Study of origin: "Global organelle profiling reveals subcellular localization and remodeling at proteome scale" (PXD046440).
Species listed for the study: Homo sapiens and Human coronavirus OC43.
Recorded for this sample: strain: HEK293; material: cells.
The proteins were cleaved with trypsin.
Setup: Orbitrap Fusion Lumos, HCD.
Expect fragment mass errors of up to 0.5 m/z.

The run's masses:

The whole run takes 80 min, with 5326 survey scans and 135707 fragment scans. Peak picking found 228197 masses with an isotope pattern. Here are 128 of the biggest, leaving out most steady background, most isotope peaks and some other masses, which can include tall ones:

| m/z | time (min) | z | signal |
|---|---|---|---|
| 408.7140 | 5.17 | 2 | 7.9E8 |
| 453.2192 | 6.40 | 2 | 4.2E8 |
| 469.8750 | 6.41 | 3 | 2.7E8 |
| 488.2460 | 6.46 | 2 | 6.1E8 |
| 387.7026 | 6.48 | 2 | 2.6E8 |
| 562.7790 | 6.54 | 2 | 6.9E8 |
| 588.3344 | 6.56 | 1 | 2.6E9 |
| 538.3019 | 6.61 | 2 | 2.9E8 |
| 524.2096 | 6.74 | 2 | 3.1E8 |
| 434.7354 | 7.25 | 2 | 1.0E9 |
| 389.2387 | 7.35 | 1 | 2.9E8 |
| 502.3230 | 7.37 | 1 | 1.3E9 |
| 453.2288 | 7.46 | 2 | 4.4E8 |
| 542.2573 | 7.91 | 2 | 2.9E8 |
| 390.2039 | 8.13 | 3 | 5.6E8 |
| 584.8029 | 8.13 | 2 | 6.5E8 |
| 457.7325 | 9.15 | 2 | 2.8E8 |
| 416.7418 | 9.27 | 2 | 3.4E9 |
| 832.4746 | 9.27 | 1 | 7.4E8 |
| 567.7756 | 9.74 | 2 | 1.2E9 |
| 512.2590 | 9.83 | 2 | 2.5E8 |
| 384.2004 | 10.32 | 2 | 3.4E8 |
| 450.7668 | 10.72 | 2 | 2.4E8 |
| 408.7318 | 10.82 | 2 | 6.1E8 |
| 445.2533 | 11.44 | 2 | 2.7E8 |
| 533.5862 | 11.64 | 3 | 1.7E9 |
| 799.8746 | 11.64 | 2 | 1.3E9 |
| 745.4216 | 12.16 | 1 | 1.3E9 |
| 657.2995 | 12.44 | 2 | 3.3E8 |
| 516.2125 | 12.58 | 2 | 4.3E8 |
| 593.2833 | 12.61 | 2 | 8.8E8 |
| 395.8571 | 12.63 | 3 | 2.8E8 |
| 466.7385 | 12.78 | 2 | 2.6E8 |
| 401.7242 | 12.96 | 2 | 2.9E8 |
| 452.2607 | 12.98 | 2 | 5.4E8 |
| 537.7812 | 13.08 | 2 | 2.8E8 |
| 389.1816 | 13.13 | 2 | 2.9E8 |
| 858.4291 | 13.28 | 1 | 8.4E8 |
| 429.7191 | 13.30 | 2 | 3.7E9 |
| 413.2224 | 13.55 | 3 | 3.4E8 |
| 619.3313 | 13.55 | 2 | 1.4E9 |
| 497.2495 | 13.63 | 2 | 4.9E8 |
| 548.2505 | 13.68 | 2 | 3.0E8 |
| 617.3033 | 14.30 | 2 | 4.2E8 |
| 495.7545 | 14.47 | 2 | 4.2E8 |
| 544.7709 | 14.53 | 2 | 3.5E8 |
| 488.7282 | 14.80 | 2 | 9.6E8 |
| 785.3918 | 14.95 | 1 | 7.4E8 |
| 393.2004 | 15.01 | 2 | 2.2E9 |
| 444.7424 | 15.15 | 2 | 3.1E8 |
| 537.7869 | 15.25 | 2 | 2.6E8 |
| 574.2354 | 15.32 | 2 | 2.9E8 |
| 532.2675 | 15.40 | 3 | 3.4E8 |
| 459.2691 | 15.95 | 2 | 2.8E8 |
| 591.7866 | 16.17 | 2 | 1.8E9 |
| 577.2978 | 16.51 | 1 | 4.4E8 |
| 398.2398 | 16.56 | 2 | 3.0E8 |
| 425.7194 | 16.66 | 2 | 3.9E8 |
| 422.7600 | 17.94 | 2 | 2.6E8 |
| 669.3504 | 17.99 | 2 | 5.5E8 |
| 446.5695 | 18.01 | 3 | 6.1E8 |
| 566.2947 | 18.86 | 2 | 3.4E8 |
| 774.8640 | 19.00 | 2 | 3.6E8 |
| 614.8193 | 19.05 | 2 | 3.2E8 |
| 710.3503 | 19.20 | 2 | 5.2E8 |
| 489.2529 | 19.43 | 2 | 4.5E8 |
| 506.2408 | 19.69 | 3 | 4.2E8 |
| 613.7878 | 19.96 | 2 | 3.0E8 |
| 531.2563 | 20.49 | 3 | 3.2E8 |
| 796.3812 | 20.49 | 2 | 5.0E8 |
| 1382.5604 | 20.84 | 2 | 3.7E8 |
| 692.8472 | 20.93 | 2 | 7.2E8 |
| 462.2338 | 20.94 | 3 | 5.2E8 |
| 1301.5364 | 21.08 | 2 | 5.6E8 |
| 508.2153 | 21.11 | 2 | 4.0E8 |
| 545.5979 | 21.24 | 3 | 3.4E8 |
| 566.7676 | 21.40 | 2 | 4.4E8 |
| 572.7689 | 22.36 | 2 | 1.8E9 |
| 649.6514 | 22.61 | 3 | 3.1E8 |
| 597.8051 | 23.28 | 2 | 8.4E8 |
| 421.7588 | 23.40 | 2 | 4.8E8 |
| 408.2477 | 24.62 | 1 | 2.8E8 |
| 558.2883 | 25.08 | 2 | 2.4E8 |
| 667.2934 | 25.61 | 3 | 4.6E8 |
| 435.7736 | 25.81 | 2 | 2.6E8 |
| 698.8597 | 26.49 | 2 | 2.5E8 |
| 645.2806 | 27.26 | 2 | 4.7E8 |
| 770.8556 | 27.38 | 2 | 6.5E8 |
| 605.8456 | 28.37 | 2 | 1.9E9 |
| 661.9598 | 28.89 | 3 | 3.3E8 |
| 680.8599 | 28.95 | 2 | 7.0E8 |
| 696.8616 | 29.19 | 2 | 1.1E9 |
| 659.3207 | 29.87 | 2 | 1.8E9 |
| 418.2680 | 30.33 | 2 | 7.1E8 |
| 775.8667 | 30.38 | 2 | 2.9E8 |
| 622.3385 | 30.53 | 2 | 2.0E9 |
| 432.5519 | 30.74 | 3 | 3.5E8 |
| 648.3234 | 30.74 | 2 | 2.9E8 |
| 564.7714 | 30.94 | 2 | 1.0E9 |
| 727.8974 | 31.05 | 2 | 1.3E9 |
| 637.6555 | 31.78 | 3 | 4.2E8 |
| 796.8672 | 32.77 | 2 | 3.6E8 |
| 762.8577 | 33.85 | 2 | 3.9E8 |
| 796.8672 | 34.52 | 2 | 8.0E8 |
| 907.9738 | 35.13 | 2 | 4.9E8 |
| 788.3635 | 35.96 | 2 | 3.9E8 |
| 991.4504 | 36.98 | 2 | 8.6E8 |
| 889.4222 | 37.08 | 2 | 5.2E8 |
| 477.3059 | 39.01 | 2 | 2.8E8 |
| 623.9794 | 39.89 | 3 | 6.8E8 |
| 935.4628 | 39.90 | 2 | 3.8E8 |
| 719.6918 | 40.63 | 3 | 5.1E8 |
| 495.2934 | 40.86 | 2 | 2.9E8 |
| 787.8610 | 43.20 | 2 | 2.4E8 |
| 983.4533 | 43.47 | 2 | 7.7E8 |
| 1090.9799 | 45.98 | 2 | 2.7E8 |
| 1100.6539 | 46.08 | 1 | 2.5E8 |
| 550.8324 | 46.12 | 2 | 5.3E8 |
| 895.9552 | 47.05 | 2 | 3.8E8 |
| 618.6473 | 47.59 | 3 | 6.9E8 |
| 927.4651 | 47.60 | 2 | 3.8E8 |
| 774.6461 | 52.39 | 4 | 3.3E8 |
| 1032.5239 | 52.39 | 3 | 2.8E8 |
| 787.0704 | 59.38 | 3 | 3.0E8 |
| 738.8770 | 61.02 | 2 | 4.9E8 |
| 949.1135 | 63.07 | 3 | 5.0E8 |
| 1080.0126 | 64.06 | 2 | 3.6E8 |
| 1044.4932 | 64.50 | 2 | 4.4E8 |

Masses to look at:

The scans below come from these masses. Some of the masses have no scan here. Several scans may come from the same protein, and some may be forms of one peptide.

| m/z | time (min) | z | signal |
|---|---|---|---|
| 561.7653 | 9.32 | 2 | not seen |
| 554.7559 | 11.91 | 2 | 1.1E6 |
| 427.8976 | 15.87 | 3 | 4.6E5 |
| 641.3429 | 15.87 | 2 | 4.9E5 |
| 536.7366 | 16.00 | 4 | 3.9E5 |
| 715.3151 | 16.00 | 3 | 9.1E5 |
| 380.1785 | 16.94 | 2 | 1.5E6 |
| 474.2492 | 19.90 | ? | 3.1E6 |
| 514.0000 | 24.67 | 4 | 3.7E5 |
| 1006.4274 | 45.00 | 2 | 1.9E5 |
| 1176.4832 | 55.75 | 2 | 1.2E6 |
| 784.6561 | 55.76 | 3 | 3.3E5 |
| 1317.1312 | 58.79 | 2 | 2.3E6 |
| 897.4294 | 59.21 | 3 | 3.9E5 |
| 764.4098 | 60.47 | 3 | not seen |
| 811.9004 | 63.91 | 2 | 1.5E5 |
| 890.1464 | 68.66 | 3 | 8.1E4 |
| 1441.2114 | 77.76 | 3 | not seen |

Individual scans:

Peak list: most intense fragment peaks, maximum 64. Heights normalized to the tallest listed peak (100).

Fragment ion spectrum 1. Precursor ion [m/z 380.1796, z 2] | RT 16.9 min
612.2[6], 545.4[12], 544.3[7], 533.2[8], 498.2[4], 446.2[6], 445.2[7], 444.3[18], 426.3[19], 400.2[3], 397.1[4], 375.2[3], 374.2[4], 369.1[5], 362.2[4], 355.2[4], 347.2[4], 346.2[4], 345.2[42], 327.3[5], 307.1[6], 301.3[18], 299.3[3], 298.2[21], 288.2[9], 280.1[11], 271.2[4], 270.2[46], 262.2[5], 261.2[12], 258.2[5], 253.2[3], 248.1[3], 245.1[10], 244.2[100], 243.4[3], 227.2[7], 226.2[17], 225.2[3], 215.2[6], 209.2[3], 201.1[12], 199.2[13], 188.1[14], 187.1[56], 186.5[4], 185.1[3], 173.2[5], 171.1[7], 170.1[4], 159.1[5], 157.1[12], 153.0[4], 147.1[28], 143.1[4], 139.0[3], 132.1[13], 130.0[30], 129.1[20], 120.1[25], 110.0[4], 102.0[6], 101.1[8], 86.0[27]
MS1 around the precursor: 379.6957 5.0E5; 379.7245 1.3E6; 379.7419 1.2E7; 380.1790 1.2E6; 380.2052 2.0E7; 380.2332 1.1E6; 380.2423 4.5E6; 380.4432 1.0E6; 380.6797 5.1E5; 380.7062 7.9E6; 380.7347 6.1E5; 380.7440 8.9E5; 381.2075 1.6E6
Best hit: EDAEAPK (prob. 0.99)
From: CXADR-like membrane protein (CLMP, Q9H6B4)
Ions assigned:
y1-H2O	129.1
y1-NH3	130.0
y1	147.1
y2-H2O	226.2
y2	244.2
a3	288.2
b3-H2O or y3-NH3	298.2
y4-H2O	426.3
y4	444.3
y6-H2O	612.2

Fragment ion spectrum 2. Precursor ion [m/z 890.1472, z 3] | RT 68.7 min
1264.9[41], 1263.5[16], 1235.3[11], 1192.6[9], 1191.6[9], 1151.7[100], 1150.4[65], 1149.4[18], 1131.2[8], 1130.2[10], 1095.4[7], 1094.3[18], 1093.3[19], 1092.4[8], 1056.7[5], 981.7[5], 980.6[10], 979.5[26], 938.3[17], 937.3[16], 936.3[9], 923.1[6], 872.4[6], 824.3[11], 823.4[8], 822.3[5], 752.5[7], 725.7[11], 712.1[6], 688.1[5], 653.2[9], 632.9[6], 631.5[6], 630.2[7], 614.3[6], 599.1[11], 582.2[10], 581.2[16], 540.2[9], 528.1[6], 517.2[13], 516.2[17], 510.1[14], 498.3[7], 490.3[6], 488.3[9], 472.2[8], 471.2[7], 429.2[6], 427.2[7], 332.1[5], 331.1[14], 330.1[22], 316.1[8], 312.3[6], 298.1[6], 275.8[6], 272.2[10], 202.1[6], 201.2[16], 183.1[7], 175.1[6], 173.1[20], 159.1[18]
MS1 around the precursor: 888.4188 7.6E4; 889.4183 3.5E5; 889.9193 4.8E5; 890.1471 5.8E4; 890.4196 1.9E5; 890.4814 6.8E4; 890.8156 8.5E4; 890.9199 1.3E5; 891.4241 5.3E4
Best hit: (-17.03)-QEWTAIIPNSQLIVIPYPHNVPR (prob. 0.99)
From: T-cell immunomodulatory protein (ITFG1, Q8TB96)
Ions assigned:
immonium W	159.1
y1	175.1
y2	272.2
b3	427.2
y8++	490.3
b4-H2O	510.1
y13+++	516.2
b4	528.1
b5-H2O	581.2
b5	599.1
y11++ or y17+++	653.2
y8	979.5
y8 M+1	980.6
y10	1191.6

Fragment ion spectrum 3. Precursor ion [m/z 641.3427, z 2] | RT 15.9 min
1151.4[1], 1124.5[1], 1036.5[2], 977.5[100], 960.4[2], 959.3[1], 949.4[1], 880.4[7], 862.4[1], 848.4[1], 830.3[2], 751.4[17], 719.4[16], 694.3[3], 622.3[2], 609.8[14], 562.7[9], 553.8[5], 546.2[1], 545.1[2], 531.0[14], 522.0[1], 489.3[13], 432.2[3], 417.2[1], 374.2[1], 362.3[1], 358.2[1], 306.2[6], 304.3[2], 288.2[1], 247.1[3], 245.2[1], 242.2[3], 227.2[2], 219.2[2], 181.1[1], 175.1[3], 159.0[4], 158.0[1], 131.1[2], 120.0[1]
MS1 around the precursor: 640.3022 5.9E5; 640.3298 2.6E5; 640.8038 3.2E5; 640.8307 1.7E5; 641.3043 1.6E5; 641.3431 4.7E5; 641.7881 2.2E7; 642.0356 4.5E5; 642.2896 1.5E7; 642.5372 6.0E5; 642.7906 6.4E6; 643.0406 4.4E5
Best hit: GNTALHEAVIEK (prob. 0.55)
From: Ankyrin repeat domain-containing protein 27 (ANKRD27, Q96NW4), if the peptide is right
Ions assigned: none

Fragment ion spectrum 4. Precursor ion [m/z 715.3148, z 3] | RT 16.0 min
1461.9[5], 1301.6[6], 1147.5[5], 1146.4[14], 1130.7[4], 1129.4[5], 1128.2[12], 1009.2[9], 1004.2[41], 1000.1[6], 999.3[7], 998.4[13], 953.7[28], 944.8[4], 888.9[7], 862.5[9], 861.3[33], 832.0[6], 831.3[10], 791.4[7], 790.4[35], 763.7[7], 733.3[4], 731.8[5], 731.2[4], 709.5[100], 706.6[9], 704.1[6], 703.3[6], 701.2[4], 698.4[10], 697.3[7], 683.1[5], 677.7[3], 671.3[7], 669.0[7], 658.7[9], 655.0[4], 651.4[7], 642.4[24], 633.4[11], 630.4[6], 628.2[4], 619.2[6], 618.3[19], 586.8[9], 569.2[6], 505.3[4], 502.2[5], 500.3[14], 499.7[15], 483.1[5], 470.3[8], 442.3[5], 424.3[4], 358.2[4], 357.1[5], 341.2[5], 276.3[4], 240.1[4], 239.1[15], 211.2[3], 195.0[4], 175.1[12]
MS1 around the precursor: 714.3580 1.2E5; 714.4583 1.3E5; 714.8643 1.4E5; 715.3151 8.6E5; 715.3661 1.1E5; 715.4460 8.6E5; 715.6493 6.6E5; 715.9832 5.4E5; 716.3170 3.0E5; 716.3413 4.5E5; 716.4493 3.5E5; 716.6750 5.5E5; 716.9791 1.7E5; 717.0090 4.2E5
Best hit: HTEDSLC(+57.02)SSEHAGDIQTTR (prob. 0.99)
From: Rho GTPase-activating protein SYDE2 (SYDE2, Q5VT97)
Ions assigned:
y1	175.1
a2	211.2
b2	239.1
y2	276.3
b4	483.1
y9++	499.7
y4	505.3
y5	618.3
y5 M+1	619.2
b11-H2O++	633.4
b11++ or y12-H2O++	642.4
y12++	651.4
b12++	677.7
b13-H2O++	697.3
b13++	706.6
prec-H2O+++	709.5
y6	733.3
b14++	763.7
y7	790.4
y7 M+1	791.4
y15++	831.3
y8	861.3
y8 M+1	862.5
y16++	888.9
y17++	953.7
y9	998.4
y9 M+1	999.3
y18++	1004.2
b10	1146.4
b10 M+1	1147.5
y12	1301.6

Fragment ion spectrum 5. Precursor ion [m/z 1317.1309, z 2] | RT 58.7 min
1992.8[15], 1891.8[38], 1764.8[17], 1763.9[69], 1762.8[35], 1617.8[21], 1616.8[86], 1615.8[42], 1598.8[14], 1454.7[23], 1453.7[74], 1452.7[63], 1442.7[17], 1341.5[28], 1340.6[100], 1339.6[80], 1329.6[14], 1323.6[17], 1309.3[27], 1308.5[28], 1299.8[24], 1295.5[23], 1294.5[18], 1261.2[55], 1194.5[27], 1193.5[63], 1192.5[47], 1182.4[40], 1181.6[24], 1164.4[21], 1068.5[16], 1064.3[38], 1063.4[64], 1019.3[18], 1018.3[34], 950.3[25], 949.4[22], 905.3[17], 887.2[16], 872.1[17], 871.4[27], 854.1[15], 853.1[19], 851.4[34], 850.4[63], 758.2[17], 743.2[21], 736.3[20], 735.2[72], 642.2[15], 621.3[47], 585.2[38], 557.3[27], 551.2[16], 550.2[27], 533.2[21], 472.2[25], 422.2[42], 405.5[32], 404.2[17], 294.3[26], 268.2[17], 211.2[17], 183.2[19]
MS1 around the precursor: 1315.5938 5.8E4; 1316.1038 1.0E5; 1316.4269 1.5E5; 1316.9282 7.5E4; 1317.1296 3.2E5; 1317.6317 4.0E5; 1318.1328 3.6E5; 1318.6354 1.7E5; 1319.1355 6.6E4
Best hit: LPSTGEGTQFYLFENVDNAQQFK (prob. 0.99)
From: Heme oxygenase 2 (HMOX2, P30519)
Ions assigned:
a2	183.2
b2	211.2
y2	294.3
y3-H2O	404.2
y3	422.2
y4-NH3	533.2
y4	550.2
a6	557.3
b6	585.2
y5	621.3
b7	642.2
y6	735.2
y6 M+1	736.3
b8	743.2
y7	850.4
y7 M+1	851.4
b9	871.4
y8	949.4
b10	1018.3
b10 M+1	1019.3
y9	1063.4
y9 M+1	1064.3
b11-NH3	1164.4
b11	1181.6
y10	1192.5
b12	1294.5
y11	1339.6
y12	1452.7
y13	1615.8
y14	1762.8

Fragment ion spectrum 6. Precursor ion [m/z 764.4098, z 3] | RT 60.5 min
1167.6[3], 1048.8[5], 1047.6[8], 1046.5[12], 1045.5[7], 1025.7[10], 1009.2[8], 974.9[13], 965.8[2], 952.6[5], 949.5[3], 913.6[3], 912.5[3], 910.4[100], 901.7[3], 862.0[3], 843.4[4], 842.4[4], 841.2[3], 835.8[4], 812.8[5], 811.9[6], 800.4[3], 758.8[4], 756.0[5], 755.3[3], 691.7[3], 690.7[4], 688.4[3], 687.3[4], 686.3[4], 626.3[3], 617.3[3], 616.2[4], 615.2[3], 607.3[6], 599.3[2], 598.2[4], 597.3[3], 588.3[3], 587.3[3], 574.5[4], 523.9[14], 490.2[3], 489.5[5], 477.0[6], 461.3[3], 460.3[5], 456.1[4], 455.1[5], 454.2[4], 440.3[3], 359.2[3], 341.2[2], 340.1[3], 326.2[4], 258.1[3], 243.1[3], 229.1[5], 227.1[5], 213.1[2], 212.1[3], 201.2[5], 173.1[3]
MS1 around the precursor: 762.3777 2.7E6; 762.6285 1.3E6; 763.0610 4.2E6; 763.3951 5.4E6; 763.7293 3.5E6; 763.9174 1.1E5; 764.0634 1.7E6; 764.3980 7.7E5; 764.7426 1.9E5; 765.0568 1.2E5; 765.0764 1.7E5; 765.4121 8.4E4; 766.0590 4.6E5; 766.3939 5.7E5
Best hit: AGNTEPVLEEWIPVLQRPSR (prob. 0.99)
From: Microtubule-actin cross-linking factor 1, isoforms 6/7 (MACF1, O94854)
Ions assigned:
b3	243.1
b4-H2O	326.2
y3	359.2
y15++	910.4
y8	952.6
y16++	974.9

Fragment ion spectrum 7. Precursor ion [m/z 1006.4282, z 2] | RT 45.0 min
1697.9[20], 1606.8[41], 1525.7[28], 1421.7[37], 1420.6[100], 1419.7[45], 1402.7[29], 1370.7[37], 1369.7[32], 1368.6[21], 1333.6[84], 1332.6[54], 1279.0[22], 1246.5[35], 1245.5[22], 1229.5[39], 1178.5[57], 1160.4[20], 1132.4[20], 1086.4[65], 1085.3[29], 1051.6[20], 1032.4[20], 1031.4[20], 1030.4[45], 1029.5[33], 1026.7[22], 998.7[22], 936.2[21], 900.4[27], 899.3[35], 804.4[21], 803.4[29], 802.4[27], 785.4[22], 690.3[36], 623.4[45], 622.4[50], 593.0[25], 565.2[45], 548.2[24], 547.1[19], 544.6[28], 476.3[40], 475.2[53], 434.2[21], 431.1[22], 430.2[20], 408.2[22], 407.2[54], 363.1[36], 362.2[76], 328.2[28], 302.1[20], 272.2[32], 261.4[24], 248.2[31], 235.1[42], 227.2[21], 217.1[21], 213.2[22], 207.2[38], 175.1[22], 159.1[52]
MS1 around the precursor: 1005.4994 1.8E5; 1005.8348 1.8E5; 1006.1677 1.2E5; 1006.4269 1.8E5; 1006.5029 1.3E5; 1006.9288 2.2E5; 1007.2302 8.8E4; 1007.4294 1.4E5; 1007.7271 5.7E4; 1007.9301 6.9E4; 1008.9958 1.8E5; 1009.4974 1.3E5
Best hit: YAGDWSSC(+57.02)GENYFLNTK (prob. 0.99)
From: Rho GTPase-activating protein SYDE2 (SYDE2, Q5VT97)
Ions assigned:
immonium W	159.1
a2	207.2
b2-H2O	217.1
b2	235.1
y2	248.2
y3	362.2
b4	407.2
y4	475.2
b5	593.0
y5	622.4
y6	785.4
y13++	803.4
y7	899.3
y9 or a10	1085.3
y10	1245.5
y11	1332.6
y12	1419.7

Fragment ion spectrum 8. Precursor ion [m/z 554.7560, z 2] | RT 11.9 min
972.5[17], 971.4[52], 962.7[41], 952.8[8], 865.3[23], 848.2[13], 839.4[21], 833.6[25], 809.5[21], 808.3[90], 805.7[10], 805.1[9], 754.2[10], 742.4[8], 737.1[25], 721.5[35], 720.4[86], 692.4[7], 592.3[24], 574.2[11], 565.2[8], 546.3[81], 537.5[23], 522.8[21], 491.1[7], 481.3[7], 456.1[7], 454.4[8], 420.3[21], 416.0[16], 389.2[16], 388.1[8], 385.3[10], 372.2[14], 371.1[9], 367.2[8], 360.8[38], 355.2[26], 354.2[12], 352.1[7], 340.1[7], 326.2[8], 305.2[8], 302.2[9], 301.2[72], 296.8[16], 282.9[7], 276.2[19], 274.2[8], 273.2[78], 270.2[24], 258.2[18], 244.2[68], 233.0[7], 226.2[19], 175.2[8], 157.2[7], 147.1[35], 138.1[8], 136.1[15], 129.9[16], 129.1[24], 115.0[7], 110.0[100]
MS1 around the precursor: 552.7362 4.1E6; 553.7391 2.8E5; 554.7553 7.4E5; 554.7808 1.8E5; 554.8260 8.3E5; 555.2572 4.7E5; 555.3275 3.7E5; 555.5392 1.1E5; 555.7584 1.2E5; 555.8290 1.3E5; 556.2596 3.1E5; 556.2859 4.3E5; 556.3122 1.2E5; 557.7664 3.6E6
Best hit: HYSFSDQPK (prob. 0.99)
From: Rho GTPase-activating protein SYDE2 (SYDE2, Q5VT97)
Ions assigned:
y1-H2O	129.1
immonium Y	136.1
y1	147.1
y2-H2O	226.2
y2	244.2
a2	273.2
b2-H2O	282.9
b2	301.2
y6-H2O++	352.1
y3-H2O	354.2
y3-NH3	355.2
y3	372.2
b3	388.1
y5	574.2
b6	737.1
y7	808.3
y7 M+1	809.5
b7	865.3
y8	971.4
y8 M+1	972.5

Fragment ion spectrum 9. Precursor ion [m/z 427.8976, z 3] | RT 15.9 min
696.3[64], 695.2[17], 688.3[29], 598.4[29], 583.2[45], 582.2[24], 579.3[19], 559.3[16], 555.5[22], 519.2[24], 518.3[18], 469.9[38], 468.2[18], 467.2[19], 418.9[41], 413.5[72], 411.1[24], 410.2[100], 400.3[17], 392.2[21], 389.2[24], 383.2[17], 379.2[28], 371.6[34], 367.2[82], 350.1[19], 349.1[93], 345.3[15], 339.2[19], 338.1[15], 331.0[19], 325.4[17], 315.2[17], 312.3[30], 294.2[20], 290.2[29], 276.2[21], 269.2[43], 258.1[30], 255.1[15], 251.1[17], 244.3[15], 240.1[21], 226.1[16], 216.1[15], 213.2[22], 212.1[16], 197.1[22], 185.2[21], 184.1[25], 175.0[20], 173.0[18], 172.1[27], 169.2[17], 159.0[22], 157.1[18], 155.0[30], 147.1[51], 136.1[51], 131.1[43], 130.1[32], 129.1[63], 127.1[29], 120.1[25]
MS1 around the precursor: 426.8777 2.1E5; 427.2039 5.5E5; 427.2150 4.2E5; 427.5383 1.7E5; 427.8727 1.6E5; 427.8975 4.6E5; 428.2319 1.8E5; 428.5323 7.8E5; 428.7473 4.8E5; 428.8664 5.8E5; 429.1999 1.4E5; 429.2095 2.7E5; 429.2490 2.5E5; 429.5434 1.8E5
Best hit: GNTALHEAVIEK (prob. 0.99)
From: Ankyrin repeat domain-containing protein 27 (ANKRD27, Q96NW4)
Ions assigned:
y1-H2O	129.1
y1	147.1
b2	172.1
b3-H2O	255.1
y2	276.2
y3	389.2
y7++	413.5
y8++	469.9
y5	559.3
y6	688.3

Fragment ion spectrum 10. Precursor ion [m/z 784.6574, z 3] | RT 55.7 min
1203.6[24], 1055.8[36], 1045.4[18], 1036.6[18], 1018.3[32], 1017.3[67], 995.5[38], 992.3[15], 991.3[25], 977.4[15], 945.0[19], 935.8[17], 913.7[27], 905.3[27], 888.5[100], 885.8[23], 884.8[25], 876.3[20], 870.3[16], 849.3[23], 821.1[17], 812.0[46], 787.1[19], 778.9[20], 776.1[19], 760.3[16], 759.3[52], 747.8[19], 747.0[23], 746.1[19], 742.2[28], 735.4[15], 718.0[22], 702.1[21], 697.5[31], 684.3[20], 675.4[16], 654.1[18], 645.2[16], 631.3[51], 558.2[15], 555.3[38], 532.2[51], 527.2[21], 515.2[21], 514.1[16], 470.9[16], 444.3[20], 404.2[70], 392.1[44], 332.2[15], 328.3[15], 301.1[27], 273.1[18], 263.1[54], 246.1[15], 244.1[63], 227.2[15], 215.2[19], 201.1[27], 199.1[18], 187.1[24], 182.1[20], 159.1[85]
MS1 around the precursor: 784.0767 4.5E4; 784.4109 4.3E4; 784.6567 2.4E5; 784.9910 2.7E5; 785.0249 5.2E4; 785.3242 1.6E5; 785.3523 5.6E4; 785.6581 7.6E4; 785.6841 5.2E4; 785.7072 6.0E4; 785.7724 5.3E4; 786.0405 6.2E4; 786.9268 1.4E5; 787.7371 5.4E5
Best hit: DM(+15.99)EYFFGENWEEQVQC(+57.02)PK (prob. 0.99)
From: Heme oxygenase 2 (HMOX2, P30519)
Ions assigned:
immonium W	159.1
y2-NH3	227.2
y2	244.1
b2	263.1
b3	392.1
y3	404.2
y4-H2O	514.1
y4-NH3	515.2
a4	527.2
y4	532.2
b4	555.3
y5	631.3
b5	702.1
y6	759.3
y6 M+1	760.3
prec-H2O+++	778.9
b6	849.3
y7-H2O	870.3
y7	888.5
y8	1017.3
y8 M+1	1018.3
y16-H2O++	1036.6
y16++	1045.4
y9	1203.6

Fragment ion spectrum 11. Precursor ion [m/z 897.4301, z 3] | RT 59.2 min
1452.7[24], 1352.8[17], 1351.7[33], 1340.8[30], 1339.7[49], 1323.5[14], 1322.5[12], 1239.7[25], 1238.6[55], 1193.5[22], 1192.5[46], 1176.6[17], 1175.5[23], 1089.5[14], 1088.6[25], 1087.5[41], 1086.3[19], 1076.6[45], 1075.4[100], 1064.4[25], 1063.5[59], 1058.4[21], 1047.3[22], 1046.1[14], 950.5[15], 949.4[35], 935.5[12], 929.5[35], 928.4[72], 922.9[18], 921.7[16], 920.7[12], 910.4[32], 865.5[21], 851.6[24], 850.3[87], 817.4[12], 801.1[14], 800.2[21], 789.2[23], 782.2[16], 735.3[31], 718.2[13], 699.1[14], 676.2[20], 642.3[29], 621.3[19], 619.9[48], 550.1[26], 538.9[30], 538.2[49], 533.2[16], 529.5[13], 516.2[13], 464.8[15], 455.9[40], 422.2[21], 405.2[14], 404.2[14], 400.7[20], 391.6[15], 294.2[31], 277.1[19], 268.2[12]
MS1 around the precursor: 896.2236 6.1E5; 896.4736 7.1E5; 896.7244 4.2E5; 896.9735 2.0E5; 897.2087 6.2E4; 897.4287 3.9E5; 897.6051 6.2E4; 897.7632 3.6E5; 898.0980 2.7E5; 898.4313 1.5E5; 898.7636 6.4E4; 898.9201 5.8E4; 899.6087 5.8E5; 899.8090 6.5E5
Relative to scan 5, the neutral mass is about 57.02 Da heavier. Shared peaks include that scan's y5, y6, y7, y8, y9, y10, y11 and y12. Shifted by that mass: that scan's b2 to 268.2, b6 to 642.3, b7 to 699.1, b9 to 928.4, b10 to 1075.4.
Best hit: (+57.02)-LPSTGEGTQFYLFENVDNAQQFK (prob. 0.50)
From: Heme oxygenase 2 (HMOX2, P30519), if the peptide is right
Ions assigned:
b2	268.2
y2-NH3	277.1
y2	294.2
y3-H2O	404.2
y3	422.2
b9++	464.8
y4-NH3	533.2
b10++	538.2
y4	550.1
b11++	619.9
y5	621.3
b6	642.3
b12++	676.2
b7	699.1
y6	735.3
b8-H2O	782.2
y7	850.3
b9-H2O	910.4
b16++	920.7
b9	928.4
b9 M+1	929.5
y8	949.4
y8 M+1	950.5
b10-NH3	1058.4
y9	1063.5
y9 M+1	1064.4
b10	1075.4
b10 M+1	1076.6
y10-NH3	1175.5
y10-NH3 M+1	1176.6
y10	1192.5
y10 M+1	1193.5
b11	1238.6
b11 M+1	1239.7
y11-NH3	1322.5
y11	1339.7
y11 M+1	1340.8
b12	1351.7
b12 M+1	1352.8
y12	1452.7

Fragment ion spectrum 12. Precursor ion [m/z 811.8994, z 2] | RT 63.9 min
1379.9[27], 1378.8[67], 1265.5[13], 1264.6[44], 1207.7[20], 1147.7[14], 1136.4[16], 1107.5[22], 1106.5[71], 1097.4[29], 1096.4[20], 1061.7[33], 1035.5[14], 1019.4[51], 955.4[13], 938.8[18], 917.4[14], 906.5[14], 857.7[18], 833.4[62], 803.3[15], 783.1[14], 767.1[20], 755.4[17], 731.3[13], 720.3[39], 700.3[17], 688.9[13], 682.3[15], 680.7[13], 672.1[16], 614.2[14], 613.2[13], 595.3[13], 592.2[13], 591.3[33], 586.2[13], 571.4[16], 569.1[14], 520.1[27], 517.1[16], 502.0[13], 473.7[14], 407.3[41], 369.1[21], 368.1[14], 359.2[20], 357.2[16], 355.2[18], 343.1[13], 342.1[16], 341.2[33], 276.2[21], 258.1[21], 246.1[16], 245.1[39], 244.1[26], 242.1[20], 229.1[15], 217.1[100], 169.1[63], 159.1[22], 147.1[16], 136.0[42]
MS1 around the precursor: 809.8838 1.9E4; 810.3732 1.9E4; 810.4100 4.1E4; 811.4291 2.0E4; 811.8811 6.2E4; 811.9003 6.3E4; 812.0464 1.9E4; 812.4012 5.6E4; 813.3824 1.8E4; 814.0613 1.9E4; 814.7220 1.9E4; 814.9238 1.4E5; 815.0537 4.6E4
Best hit: LMNGTSWIEALMEK (prob. 0.99)
From: Vacuolar protein sorting-associated protein 33A (VPS33A, Q96AX1)
Ions assigned:
y1	147.1
immonium W	159.1
a2	217.1
b2	245.1
y2-H2O	258.1
y2	276.2
b3-H2O	341.2
b3	359.2
y3	407.3
b5	517.1
y4	520.1
b6-H2O	586.2
y5	591.3
y5 M+1	592.2
y6	720.3
y13++	755.4
y7	833.4
y8	1019.4
y9	1106.5
y9 M+1	1107.5
y10	1207.7
y11	1264.6
y11 M+1	1265.5
y12	1378.8
y12 M+1	1379.9

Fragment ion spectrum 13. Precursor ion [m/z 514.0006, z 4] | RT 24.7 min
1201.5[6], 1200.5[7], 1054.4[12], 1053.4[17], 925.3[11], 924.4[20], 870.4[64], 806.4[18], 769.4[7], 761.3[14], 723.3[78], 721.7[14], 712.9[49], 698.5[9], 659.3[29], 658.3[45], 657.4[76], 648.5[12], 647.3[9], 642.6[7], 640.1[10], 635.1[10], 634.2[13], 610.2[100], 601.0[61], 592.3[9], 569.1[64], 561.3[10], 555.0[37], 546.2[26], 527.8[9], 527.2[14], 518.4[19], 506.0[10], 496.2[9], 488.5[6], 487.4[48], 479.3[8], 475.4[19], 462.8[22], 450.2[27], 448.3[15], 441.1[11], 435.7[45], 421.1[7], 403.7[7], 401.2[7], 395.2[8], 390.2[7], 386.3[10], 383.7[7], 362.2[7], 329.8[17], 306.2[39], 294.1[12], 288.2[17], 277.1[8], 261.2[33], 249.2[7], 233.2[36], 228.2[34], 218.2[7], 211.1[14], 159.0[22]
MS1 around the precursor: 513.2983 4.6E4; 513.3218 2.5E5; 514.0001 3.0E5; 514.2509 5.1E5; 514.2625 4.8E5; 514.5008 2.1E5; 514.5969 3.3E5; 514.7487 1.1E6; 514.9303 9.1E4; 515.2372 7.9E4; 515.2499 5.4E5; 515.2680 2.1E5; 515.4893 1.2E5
Best hit: DHLLEDAFNQIM(+15.99)GYSRK (prob. 0.90); PSHAQLHSDYMQPLTEAK (prob. 0.05)
Another sequence also explains some of the peaks.
From: E3 ubiquitin-protein ligase HECW2 (HECW2, Q9P2P5)
Ions assigned, assuming the first:
y4++	277.1
b6++	362.2
y3	390.2
y7++	435.7
b4	479.3
b10++ or y5-H2O	592.3
y15+++	601.0
y5	610.2
b6 or y12++	723.3
y7	870.4

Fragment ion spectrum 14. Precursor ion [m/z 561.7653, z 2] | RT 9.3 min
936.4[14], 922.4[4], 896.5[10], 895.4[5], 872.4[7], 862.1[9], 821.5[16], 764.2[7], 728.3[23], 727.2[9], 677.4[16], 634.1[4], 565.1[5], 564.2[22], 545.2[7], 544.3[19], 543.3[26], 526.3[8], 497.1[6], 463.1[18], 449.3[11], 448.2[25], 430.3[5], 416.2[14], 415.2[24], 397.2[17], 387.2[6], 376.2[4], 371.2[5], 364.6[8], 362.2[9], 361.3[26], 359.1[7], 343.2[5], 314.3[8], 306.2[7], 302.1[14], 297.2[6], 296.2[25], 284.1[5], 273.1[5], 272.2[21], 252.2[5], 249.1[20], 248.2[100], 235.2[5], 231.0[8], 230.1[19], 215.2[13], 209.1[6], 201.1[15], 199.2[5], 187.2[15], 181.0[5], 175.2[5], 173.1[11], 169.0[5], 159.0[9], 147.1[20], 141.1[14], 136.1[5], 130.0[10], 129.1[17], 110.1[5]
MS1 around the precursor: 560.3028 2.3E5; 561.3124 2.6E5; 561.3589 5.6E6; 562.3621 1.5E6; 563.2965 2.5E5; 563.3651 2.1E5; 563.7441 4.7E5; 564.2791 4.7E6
Best hit: ADDGSLTSQTK (prob. 0.99)
From: E3 ubiquitin-protein ligase HECW2 (HECW2, Q9P2P5)
Ions assigned:
y1-H2O	129.1
y1	147.1
a2	159.0
b2-H2O	169.0
b2	187.2
y2-H2O	230.1
y2	248.2
b3-H2O	284.1
b3	302.1
b4	359.1
y3	376.2
y10++	526.3
y5	564.2
y5 M+1	565.1
y6	677.4
y8	821.5
y9	936.4

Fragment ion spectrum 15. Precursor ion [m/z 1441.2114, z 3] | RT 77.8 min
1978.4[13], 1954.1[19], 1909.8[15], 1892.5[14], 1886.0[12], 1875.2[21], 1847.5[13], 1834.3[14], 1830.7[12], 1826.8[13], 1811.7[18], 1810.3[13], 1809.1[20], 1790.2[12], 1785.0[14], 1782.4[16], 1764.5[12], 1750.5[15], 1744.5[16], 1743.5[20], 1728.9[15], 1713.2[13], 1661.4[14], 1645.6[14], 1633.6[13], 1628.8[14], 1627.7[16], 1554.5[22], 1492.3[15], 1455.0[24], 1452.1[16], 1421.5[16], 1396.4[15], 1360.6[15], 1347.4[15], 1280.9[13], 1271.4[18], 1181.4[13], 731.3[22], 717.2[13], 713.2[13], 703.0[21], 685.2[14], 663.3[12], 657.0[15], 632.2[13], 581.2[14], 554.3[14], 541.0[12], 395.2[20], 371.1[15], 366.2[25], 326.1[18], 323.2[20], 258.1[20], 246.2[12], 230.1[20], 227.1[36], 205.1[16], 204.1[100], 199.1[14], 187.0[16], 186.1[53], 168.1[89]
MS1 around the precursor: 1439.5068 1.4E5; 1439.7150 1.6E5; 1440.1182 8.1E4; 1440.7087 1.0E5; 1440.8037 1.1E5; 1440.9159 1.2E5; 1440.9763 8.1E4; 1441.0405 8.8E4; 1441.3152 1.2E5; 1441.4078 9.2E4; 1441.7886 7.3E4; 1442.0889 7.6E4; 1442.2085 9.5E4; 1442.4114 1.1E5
Best hit: unassigned

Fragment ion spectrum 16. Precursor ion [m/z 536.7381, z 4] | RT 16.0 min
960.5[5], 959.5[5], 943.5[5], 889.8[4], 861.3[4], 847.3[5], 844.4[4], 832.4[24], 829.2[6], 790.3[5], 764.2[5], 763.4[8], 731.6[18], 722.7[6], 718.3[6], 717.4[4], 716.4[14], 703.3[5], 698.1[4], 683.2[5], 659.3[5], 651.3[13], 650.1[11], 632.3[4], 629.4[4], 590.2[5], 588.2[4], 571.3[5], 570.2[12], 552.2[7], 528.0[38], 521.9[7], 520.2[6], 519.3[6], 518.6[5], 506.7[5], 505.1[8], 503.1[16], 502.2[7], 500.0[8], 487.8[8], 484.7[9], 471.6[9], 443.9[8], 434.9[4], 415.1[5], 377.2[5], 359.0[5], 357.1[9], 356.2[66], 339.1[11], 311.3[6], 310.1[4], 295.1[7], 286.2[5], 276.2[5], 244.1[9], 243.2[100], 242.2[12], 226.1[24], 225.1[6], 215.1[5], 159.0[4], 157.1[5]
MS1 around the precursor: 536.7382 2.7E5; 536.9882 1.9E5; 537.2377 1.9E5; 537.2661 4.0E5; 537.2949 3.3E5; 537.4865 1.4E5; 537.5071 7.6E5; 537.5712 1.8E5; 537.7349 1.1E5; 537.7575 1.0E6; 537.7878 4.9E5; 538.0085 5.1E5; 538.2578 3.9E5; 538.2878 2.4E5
The same neutral mass as scan 4, at another charge and at about the same time. Recurring here: scan 4's y2, y7, y8 and y12++.
Best hit: HTEDSLC(+57.02)SSEHAGDIQTTR (prob. 0.99)
From: Rho GTPase-activating protein SYDE2 (SYDE2, Q5VT97)
Ions assigned:
y1-H2O	157.1
b4++	242.2
y2	276.2
y3	377.2
b13+++	471.6
b5-H2O	552.2
b5	570.2
b5 M+1	571.3
y12++	651.3
b6	683.2
y6-NH3	716.4
y6-NH3 M+1	717.4
y13++	731.6
y7	790.3
y8	861.3

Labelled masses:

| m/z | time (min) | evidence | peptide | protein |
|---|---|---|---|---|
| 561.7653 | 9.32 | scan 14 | ADDGSLTSQTK | HECW2 |
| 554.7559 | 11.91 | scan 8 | HYSFSDQPK | SYDE2 |
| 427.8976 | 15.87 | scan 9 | GNTALHEAVIEK | ANKRD27 |
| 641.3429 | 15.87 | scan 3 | GNTALHEAVIEK (uncertain) | ANKRD27, if the peptide is right |
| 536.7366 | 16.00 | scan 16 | HTEDSLC(+57.02)SSEHAGDIQTTR | SYDE2 |
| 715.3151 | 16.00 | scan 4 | HTEDSLC(+57.02)SSEHAGDIQTTR | SYDE2 |
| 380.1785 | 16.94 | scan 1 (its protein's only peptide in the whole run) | EDAEAPK | CLMP (rests on one peptide) |
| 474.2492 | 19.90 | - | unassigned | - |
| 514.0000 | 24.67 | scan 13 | DHLLEDAFNQIM(+15.99)GYSRK | HECW2 |
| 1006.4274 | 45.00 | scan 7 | YAGDWSSC(+57.02)GENYFLNTK | SYDE2 |
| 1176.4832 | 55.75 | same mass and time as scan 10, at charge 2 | DM(+15.99)EYFFGENWEEQVQC(+57.02)PK | HMOX2 |
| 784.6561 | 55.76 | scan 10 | DM(+15.99)EYFFGENWEEQVQC(+57.02)PK | HMOX2 |
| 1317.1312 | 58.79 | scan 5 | LPSTGEGTQFYLFENVDNAQQFK | HMOX2 |
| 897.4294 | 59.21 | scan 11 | (+57.02)-LPSTGEGTQFYLFENVDNAQQFK (uncertain) | HMOX2, if the peptide is right |
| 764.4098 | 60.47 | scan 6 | AGNTEPVLEEWIPVLQRPSR | MACF1 |
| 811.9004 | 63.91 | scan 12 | LMNGTSWIEALMEK | VPS33A |
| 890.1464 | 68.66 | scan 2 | (-17.03)-QEWTAIIPNSQLIVIPYPHNVPR | ITFG1 |
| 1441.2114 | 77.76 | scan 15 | unassigned | - |

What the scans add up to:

- Scans 4, 7, 8 and 16: 3 peptides of Rho GTPase-activating protein SYDE2 (SYDE2, Q5VT97). These scans cover residues 418-436, 665-673 and 1088-1104 of its 1194 residues.
- Scans 5 and 10: 2 peptides of Heme oxygenase 2 (HMOX2, P30519). These scans cover residues 112-129 and 177-199 of its 316 residues. Scan 11 may belong here too.
- Scans 13 and 14: 2 peptides of E3 ubiquitin-protein ligase HECW2 (HECW2, Q9P2P5). These scans cover residues 497-507 and 1223-1239 of its 1572 residues.